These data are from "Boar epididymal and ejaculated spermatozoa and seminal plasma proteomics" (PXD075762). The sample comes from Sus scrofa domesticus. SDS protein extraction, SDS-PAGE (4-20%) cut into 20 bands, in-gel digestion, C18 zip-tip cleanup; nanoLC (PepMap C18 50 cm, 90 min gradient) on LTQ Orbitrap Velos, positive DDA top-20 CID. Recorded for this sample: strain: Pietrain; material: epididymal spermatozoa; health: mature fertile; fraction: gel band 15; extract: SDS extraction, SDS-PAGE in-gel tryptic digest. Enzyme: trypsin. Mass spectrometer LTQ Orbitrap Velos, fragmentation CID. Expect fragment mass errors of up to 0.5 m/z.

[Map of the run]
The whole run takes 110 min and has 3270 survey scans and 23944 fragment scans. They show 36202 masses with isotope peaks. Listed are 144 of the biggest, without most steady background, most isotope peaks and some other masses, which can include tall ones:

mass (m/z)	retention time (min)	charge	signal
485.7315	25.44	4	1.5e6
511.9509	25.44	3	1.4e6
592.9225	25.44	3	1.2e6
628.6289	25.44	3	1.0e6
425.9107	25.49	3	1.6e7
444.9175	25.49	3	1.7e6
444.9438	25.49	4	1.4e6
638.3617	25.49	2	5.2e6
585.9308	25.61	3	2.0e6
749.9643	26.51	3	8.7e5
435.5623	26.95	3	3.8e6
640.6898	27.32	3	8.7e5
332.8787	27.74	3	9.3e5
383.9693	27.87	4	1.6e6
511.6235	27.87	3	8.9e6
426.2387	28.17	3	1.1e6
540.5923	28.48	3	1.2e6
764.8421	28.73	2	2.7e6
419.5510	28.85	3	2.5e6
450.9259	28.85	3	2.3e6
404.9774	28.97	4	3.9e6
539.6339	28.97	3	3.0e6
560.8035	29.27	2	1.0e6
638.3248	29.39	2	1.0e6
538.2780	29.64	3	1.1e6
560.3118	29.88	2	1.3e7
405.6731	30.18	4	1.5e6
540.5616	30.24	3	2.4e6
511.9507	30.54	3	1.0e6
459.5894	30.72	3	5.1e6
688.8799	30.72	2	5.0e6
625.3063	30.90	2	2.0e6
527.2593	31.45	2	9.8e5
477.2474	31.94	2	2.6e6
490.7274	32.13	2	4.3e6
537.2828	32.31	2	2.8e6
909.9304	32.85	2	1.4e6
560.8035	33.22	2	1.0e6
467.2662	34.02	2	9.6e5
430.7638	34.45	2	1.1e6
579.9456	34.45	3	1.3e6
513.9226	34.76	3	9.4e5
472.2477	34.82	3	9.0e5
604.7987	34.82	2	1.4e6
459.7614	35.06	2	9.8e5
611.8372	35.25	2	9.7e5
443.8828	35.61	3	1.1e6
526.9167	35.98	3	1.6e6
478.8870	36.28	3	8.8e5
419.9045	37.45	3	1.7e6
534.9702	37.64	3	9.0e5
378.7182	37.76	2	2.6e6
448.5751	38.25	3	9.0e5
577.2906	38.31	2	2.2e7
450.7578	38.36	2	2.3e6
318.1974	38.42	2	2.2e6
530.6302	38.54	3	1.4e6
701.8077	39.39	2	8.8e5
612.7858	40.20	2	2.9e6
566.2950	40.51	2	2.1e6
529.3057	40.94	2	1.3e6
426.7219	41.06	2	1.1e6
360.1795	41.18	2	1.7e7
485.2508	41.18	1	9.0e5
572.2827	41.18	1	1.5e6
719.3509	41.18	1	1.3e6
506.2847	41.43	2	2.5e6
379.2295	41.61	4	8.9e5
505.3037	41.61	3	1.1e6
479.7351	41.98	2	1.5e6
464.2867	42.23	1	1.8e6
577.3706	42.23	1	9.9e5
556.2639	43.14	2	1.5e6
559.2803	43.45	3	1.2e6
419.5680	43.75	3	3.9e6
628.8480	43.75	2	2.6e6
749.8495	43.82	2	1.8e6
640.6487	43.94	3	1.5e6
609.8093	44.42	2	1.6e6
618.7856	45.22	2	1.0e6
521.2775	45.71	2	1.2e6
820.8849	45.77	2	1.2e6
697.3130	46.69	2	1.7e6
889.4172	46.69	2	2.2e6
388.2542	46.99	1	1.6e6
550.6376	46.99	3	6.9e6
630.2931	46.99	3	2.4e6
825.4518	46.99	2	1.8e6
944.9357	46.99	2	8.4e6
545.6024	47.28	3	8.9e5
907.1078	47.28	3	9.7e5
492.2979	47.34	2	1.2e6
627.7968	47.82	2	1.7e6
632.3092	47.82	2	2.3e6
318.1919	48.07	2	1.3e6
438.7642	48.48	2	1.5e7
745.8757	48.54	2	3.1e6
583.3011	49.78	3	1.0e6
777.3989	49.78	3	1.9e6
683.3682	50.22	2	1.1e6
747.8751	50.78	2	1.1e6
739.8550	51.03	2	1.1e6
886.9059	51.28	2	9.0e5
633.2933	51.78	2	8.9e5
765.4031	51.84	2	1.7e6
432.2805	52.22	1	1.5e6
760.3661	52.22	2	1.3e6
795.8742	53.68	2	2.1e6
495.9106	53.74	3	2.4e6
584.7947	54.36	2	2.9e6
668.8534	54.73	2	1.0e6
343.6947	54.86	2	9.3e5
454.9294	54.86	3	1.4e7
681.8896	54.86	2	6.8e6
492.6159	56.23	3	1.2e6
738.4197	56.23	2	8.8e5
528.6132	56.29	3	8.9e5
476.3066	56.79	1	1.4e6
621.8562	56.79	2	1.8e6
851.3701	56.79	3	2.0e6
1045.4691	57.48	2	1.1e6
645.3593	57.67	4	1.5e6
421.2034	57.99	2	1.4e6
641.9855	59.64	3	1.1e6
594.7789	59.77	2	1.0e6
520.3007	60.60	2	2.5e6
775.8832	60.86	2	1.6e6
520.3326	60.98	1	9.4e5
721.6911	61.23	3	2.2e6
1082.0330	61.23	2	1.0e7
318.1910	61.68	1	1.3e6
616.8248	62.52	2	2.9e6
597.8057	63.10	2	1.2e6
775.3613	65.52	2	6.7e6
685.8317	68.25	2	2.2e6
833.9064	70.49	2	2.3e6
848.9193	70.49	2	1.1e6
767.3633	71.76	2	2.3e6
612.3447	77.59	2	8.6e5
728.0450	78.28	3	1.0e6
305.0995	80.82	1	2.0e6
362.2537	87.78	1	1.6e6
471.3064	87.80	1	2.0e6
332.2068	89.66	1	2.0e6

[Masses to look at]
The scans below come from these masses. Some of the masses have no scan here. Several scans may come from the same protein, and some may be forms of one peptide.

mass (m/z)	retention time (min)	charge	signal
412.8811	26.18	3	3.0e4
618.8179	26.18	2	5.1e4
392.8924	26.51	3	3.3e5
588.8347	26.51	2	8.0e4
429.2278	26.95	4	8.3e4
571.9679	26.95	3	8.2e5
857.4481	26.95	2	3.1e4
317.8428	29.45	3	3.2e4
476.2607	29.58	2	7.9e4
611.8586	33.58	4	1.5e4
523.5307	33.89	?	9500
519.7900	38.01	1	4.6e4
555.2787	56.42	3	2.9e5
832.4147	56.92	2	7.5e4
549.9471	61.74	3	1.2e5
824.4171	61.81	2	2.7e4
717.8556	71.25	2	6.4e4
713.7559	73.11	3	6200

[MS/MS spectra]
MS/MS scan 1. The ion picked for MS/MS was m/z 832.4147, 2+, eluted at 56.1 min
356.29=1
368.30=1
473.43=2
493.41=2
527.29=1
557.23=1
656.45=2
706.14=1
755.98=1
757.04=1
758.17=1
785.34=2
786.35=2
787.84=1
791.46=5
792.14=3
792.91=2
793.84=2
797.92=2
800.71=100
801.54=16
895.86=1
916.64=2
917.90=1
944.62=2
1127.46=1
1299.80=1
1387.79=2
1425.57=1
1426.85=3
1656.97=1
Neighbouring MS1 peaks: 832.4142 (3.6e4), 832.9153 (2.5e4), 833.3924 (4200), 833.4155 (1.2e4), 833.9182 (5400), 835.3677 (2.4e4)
Peptide call: GRSPEEIFQM[Oxidation]ALNR, probability 90%
Peak identities: {"y(4)+": 473.43}

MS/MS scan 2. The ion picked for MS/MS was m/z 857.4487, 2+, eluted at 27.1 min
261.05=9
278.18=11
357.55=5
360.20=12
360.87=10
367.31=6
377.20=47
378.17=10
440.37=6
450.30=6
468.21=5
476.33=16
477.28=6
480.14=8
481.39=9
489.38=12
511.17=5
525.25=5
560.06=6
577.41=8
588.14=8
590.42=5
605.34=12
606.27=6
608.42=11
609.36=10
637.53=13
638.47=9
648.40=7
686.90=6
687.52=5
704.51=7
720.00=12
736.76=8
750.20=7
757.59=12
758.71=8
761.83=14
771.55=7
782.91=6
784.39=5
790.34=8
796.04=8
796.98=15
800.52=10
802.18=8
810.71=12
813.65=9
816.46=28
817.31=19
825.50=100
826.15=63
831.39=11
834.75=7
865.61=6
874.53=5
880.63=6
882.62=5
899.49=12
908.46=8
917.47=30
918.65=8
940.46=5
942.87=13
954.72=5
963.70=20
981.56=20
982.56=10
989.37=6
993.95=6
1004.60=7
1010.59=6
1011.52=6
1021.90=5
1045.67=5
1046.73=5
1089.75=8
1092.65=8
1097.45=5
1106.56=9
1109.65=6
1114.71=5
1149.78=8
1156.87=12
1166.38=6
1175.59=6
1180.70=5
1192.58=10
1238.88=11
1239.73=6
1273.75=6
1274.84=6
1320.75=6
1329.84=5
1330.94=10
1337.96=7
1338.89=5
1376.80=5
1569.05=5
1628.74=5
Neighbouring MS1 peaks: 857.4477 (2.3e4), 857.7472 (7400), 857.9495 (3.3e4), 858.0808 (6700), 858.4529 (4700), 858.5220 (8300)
Peptide call: NYVVEKM[Oxidation]PEKLGYK, probability 99%
Peak identities: {"b(3)+": 377.20, "y(7)-H2O+": 816.46, "y(8)+": 981.56, "b(4)+": 476.33, "b(3)-NH3+": 360.20, "b(8)++": 489.38, "b(5)+": 605.34, "y(5)+": 608.42, "b(2)+": 278.18, "y(10)+": 1238.88, "b(3)+ M+1": 378.17, "y(13)++": 800.52, "y(8)+ M+1": 982.56, "b(9)+": 1106.56, "b(2)-NH3+": 261.05, "a(5)+": 577.41, "y(9)-NH3+": 1092.65, "y(10)+ M+1": 1239.73, "y(9)+": 1109.65, "y(11)-NH3+": 1320.75, "b(4)+ M+1": 477.28, "y(3)+": 367.31, "a(12)+": 1376.80, "b(11)-H2O+": 1329.84, "y(5)-H2O+": 590.42}

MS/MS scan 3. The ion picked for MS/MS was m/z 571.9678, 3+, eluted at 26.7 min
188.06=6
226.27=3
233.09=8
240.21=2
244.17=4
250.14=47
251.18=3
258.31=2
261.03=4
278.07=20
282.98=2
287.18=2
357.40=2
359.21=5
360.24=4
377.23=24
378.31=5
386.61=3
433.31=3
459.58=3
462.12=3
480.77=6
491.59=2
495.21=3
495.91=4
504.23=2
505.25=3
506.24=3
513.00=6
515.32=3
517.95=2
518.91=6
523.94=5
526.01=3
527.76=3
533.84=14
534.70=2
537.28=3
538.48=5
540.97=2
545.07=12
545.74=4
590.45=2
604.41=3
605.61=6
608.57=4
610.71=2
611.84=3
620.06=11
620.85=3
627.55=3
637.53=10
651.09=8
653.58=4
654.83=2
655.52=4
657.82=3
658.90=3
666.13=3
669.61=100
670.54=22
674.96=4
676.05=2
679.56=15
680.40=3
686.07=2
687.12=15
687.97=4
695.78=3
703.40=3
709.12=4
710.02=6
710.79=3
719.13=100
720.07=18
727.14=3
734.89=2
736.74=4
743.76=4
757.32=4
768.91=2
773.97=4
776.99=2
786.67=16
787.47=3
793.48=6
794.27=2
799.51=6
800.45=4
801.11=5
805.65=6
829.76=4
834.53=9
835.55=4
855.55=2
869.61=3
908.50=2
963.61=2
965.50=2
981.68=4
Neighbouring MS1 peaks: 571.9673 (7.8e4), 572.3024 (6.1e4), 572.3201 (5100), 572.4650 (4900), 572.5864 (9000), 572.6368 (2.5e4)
Peptide call: NYVVEKM[Oxidation]PEKLGYK, probability 99%
Peak identities: {"y(11)++": 669.61, "y(12)++": 719.13, "a(2)+": 250.14, "b(3)+": 377.23, "b(2)+": 278.07, "b(9)-H2O++": 545.07, "y(10)++": 620.06, "y(7)+": 834.53, "b(3)+ M+1": 378.31, "y(7)+ M+1": 835.55}

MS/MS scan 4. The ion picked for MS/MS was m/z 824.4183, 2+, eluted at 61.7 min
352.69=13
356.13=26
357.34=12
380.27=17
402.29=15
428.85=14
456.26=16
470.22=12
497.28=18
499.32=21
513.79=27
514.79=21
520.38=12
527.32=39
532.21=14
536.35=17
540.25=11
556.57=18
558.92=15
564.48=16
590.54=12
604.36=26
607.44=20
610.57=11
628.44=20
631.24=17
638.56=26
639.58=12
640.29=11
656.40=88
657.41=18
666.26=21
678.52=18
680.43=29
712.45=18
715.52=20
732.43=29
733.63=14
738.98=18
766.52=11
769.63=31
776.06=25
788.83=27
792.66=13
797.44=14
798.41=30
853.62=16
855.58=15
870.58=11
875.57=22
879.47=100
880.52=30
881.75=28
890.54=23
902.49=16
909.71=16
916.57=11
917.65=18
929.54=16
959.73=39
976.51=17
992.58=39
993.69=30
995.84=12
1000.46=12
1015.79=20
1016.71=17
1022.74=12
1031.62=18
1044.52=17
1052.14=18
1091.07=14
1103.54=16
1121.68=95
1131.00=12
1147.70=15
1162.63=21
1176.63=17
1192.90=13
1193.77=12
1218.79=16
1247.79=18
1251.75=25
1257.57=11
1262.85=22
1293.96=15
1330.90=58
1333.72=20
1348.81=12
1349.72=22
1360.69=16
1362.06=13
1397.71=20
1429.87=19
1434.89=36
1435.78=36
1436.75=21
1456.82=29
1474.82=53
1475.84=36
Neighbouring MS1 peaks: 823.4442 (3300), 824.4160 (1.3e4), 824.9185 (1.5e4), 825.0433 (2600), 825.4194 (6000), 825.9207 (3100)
Peptide call: GRSPEEIFQMALNR, probability 99%
Peak identities: {"y(7)+": 879.47, "y(9)+": 1121.68, "b(6)+": 656.40, "b(5)+": 527.32, "y(8)+": 992.58, "y(12)+": 1434.89, "y(12)+ M+1": 1435.78, "b(7)+": 769.63, "y(8)+ M+1": 993.69, "y(7)+ M+1": 880.52, "y(6)+": 732.43, "y(5)+": 604.36, "a(5)+": 499.32, "a(6)+": 628.44, "b(6)+ M+1": 657.41, "b(4)-H2O+": 380.27, "b(9)+": 1044.52, "y(4)-NH3+": 456.26, "y(3)+": 402.29, "b(8)+": 916.57}

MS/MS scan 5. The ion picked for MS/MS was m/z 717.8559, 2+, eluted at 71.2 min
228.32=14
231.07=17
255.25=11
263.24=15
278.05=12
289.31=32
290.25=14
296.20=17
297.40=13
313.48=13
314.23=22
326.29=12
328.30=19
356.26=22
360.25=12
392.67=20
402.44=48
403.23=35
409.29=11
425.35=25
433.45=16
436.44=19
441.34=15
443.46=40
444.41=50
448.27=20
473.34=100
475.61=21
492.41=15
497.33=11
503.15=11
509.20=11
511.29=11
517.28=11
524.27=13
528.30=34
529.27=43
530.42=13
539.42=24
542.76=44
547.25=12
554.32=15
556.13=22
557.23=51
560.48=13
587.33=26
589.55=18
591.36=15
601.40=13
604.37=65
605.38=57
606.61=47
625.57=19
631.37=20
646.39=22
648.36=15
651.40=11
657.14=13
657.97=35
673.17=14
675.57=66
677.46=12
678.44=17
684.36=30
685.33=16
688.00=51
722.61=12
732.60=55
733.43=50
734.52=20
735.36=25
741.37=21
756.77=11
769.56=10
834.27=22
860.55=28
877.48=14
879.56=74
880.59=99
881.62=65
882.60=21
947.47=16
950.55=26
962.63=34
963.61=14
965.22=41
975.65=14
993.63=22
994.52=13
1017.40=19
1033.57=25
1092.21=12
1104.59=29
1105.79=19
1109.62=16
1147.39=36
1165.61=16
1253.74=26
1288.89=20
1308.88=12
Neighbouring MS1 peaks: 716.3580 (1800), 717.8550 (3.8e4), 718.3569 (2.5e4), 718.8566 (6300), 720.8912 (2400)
Relative to scan 4, the neutral mass is about 213.12 Da lighter. Shared peaks include that scan's y(3)+, y(5)+, y(6)+ and y(7)+. Shifted by that mass: that scan's b(5)+ to 314.23 (b(3)+ here), b(6)+ to 443.46 (b(4)+ here).
Peptide call: SPEEIFQMALNR, probability 99%
Peak identities: {"y(4)+": 473.34, "y(7)+": 879.56, "y(5)+": 604.37, "y(6)+": 732.60, "y(3)+": 402.44, "b(4)+": 443.46, "b(8)+": 962.63, "y(2)+": 289.31, "b(4)-H2O+": 425.35, "b(9)+": 1033.57, "b(3)+": 314.23, "b(3)-H2O+": 296.20, "b(8)+ M+1": 963.61}

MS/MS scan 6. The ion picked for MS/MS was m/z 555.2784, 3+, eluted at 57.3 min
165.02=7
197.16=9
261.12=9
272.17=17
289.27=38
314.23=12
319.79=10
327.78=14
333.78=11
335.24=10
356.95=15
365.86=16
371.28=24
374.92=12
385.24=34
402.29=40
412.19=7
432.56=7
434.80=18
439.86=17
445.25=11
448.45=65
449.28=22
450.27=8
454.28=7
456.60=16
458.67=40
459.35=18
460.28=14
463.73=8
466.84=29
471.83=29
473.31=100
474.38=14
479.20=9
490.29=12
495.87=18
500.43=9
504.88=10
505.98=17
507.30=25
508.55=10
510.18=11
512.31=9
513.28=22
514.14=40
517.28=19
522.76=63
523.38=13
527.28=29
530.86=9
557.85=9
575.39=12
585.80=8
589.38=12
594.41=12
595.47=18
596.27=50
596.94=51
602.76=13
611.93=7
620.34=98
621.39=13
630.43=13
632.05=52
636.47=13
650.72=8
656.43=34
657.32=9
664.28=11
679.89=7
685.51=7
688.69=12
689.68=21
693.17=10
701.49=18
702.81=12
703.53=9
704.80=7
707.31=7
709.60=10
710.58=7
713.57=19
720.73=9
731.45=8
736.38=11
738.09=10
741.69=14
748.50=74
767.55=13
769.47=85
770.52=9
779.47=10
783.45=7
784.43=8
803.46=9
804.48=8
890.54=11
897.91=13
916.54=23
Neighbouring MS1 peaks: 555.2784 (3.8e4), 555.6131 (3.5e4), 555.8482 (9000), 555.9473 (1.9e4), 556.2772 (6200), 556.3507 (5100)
Against scan 4, the neutral mass is about 15.99 Da heavier. The peaks in common include scan 4's b(5)+, b(6)+, b(7)+, b(8)+ and y(3)+. Moved by the same mass: that scan's y(5)+ to 620.34, y(6)+ to 748.50.
Peptide call: GRSPEEIFQM[Oxidation]ALNR, probability 99%
Peak identities: {"y(4)+": 473.31, "y(5)+": 620.34, "b(7)+": 769.47, "y(6)+": 748.50, "y(7)++": 448.45, "b(9)++": 522.76, "b(11)++": 632.05, "b(10)++": 596.27, "y(3)+": 402.29, "b(8)++": 458.67, "y(2)+": 289.27, "b(7)++": 385.24, "b(6)+": 656.43, "b(5)+": 527.28, "b(8)+": 916.54, "y(2)-NH3+": 272.17, "y(4)+ M+1": 474.38, "y(5)+ M+1": 621.39, "b(12)++": 688.69, "y(8)++": 504.88, "b(2)-NH3+": 197.16, "b(6)+ M+1": 657.32, "b(7)+ M+1": 770.52, "y(6)-NH3+": 731.45}

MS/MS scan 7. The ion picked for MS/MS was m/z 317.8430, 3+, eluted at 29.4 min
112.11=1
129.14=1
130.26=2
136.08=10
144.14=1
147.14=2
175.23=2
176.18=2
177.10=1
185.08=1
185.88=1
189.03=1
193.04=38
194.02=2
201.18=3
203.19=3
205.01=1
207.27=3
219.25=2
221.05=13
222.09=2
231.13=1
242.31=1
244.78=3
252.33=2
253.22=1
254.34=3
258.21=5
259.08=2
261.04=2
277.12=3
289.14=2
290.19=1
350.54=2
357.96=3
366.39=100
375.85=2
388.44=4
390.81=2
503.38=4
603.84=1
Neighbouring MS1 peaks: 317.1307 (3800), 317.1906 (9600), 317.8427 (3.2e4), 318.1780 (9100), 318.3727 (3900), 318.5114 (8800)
Peptide call: GYIDDLKK, probability 95%
Peak identities: {"y(6)++": 366.39, "a(2)+": 193.04, "b(2)+": 221.05, "imm(Y)": 136.08, "y(2)-NH3+": 258.21, "y(4)+": 503.38, "y(3)+": 388.44, "b(2)-H2O+": 203.19, "y(6)+++": 244.78}

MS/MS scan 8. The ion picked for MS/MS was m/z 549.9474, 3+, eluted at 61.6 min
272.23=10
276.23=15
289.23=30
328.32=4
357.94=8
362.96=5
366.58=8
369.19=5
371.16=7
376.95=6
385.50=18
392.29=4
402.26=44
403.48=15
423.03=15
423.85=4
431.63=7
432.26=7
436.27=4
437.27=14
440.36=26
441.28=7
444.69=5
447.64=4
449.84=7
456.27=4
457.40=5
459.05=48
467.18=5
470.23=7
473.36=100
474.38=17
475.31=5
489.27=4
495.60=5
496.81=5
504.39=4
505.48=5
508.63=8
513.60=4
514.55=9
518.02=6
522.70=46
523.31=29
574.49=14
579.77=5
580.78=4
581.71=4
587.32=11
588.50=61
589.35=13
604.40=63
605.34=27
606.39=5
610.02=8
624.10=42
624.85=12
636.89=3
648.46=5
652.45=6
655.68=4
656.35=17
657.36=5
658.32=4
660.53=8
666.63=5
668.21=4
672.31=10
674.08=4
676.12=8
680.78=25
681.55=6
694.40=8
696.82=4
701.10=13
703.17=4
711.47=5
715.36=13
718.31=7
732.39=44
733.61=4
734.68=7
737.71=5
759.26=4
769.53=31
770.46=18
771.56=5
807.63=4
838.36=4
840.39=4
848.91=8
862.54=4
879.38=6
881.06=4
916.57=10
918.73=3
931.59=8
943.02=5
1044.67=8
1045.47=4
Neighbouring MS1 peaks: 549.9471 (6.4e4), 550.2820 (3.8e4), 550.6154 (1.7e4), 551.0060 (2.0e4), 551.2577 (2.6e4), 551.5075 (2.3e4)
Same neutral mass as scan 4, at another charge and at about the same time. The peaks in common include scan 4's b(6)+, b(7)+, b(8)+, b(9)+, y(3)+, y(5)+ and y(6)+.
Peptide call: GRSPEEIFQMALNR, probability 99%
Peak identities: {"y(4)+": 473.36, "y(5)+": 604.40, "b(10)++": 588.50, "b(8)++": 459.05, "b(9)++": 522.70, "y(3)+": 402.26, "y(6)+": 732.39, "b(11)++": 624.10, "b(7)+": 769.53, "y(2)+": 289.23, "y(5)+ M+1": 605.34, "y(7)++": 440.36, "b(12)++": 680.78, "b(7)++": 385.50, "b(7)+ M+1": 770.46, "y(4)+ M+1": 474.38, "b(6)+": 656.35, "y(6)-NH3+": 715.36, "y(5)-NH3+": 587.32, "b(8)+": 916.57, "y(2)-NH3+": 272.23, "b(9)+": 1044.67, "y(8)++": 496.81, "b(6)+ M+1": 657.36}

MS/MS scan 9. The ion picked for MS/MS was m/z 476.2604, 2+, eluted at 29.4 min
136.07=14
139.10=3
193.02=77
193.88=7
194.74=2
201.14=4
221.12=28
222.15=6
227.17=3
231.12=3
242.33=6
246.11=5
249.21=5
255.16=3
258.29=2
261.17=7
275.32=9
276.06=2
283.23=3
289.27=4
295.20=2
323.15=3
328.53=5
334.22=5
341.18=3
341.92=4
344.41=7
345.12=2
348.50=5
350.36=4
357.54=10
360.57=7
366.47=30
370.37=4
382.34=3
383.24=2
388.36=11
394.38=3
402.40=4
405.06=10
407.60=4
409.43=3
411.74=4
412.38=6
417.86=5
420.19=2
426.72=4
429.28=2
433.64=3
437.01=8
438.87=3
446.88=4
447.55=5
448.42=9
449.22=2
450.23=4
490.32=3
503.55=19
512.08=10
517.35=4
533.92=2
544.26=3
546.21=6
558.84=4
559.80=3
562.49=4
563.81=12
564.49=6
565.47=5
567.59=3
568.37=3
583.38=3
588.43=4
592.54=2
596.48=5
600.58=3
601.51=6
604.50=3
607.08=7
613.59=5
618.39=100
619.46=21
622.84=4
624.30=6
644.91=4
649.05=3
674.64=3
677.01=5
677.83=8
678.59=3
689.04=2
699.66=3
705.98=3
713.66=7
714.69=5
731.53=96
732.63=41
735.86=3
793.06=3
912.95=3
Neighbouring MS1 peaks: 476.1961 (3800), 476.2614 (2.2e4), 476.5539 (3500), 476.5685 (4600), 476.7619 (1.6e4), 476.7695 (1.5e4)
Same neutral mass as scan 7, at another charge and at about the same time. Shared peaks include that scan's b(2)+, y(3)+, y(4)+ and y(6)++.
Peptide call: GYIDDLKK, probability 99%
Peak identities: {"y(5)+": 618.39, "y(6)+": 731.53, "a(2)+": 193.02, "y(6)+ M+1": 732.63, "y(6)++": 366.47, "b(2)+": 221.12, "y(5)+ M+1": 619.46, "y(4)+": 503.55, "imm(Y)": 136.07, "y(3)+": 388.36, "y(6)-H2O++": 357.54, "y(2)+": 275.32, "b(3)+": 334.22, "y(3)-H2O+": 370.37, "y(2)-NH3+": 258.29}

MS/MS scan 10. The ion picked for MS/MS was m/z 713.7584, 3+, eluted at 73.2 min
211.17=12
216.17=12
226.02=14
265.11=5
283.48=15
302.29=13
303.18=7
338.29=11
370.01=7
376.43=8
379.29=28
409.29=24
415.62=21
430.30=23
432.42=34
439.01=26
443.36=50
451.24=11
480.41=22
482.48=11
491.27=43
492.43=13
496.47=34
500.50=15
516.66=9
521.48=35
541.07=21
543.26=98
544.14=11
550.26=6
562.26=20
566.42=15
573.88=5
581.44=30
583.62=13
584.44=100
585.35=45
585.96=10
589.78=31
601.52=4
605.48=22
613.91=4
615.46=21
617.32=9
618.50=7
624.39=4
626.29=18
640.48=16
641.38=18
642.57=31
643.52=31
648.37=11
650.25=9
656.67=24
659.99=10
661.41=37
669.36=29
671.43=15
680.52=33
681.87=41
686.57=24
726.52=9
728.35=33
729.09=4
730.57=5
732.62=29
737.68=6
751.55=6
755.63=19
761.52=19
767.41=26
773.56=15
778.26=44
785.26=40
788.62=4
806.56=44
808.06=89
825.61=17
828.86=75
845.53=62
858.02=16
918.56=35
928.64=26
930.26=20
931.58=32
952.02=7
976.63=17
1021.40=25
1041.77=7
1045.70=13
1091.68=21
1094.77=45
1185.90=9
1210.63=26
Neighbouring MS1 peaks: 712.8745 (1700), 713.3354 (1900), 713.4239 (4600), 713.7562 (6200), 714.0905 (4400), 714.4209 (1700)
Peptide call: TLKALTADAVLLTVSGPALQR picked at isotope +1, probability 99%
Peak identities: {"y(5)+": 584.44, "b(9)++": 443.36, "y(5)+ M+1": 585.35, "y(16)++": 806.56, "b(16)++": 778.26, "b(19)++": 918.56, "y(10)++": 521.48, "y(7)+": 728.35, "y(9)+": 928.64, "b(12)+": 1210.63, "b(13)++": 656.67, "y(6)+": 641.38, "y(5)-H2O+": 566.42, "y(10)+": 1041.77, "y(6)-NH3+": 624.39}

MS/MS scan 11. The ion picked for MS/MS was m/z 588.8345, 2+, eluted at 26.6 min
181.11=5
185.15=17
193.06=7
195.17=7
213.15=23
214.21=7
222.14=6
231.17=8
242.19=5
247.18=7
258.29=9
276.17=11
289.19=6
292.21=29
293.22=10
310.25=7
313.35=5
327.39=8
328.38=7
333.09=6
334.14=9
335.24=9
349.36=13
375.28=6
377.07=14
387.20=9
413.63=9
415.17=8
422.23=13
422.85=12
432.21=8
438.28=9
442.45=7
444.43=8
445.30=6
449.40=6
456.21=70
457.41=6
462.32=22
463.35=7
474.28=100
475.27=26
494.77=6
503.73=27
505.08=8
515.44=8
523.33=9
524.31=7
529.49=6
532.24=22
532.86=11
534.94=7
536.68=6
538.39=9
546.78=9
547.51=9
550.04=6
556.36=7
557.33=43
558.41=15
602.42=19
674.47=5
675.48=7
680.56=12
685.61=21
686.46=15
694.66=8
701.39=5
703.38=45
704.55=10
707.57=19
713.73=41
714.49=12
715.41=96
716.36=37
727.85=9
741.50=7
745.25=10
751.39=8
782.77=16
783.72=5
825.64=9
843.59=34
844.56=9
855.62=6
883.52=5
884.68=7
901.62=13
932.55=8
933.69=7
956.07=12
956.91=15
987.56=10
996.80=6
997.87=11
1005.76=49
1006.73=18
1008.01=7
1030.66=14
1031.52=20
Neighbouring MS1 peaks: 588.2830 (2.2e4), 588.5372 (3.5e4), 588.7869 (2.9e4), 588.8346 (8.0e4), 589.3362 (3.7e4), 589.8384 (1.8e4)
Peptide call: LGYKLQPTEK, probability 99%
Peak identities: {"y(4)+": 474.28, "y(6)+": 715.41, "b(6)+": 703.38, "b(5)-H2O+": 557.33, "y(6)+ M+1": 716.36, "y(7)+": 843.59, "y(4)+ M+1": 475.27, "b(4)+": 462.32, "y(5)+": 602.42, "b(9)+": 1030.66, "y(3)+": 377.07, "b(8)+": 901.62, "y(2)+": 276.17, "b(6)+ M+1": 704.55, "y(7)+ M+1": 844.56, "b(3)+": 334.14, "b(4)-H2O+": 444.43, "b(4)+ M+1": 463.35, "a(6)+": 675.48, "b(8)-NH3+": 884.68, "b(8)-H2O+": 883.52}

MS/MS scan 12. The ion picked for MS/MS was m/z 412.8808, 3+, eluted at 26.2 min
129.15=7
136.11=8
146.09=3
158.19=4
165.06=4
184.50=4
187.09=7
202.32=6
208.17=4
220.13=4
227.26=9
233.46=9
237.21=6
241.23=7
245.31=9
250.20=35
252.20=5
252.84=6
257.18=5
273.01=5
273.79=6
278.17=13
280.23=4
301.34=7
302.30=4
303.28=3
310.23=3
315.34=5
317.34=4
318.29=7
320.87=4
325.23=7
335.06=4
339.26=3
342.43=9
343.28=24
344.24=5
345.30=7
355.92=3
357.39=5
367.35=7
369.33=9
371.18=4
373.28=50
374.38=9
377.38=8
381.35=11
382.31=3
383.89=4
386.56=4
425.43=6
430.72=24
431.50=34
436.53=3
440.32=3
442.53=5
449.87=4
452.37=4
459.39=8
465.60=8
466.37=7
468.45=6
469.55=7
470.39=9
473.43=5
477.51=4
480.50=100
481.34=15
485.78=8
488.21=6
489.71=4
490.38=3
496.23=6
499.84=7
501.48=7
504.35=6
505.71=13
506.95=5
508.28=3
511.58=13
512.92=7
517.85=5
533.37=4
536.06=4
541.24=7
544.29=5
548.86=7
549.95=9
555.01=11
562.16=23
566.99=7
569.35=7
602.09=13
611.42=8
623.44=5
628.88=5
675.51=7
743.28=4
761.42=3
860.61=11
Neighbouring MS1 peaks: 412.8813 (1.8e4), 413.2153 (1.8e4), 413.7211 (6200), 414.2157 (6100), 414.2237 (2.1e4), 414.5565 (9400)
Against scan 3, the neutral mass is about 477.26 Da lighter. The peaks in common include that scan's b(2)+. Shifted by that mass, divided by the ion's charge: scan 3's y(10)++ to 381.35 (y(6)++ here), y(11)++ to 430.72 (y(7)++ here), y(12)++ to 480.50 (y(8)++ here).
Peptide call: NYVVEKMPEK, probability 99%
Peak identities: {"y(8)++": 480.50, "y(3)+": 373.28, "a(2)+": 250.20, "y(7)++": 430.72, "y(9)++": 562.16, "b(2)+": 278.17, "y(6)++": 381.35, "y(7)+": 860.61, "y(3)+ M+1": 374.38, "b(4)-NH3+": 459.39, "imm(Y)": 136.11, "y(4)+": 504.35, "y(6)+": 761.42}

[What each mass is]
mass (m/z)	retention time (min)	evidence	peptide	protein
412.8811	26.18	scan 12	NYVVEKMPEK	IL4I1
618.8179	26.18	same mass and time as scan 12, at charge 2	NYVVEKMPEK	IL4I1
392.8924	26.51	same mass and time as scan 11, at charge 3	LGYKLQPTEK	IL4I1
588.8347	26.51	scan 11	LGYKLQPTEK	IL4I1
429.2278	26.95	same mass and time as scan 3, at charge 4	NYVVEKM[Oxidation]PEKLGYK	IL4I1
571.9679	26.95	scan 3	NYVVEKM[Oxidation]PEKLGYK	IL4I1
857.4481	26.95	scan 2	NYVVEKM[Oxidation]PEKLGYK	IL4I1
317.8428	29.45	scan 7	GYIDDLKK	ATP1B3
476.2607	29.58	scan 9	GYIDDLKK	ATP1B3
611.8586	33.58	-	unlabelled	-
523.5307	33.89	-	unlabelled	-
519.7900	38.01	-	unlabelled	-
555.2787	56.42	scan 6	GRSPEEIFQM[Oxidation]ALNR	IL4I1
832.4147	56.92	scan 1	GRSPEEIFQM[Oxidation]ALNR	IL4I1
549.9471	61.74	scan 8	GRSPEEIFQMALNR	IL4I1
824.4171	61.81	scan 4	GRSPEEIFQMALNR	IL4I1
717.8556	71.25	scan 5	SPEEIFQMALNR	IL4I1
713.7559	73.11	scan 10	TLKALTADAVLLTVSGPALQR picked at isotope +1	IL4I1

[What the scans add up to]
- Scans 1, 2, 3, 4, 5, 6, 8, 10, 11 and 12: 6 peptides of Amine oxidase (IL4I1, A0A8D0TQD1). These scans cover residues 165-198 and 318-338 of its 578 residues.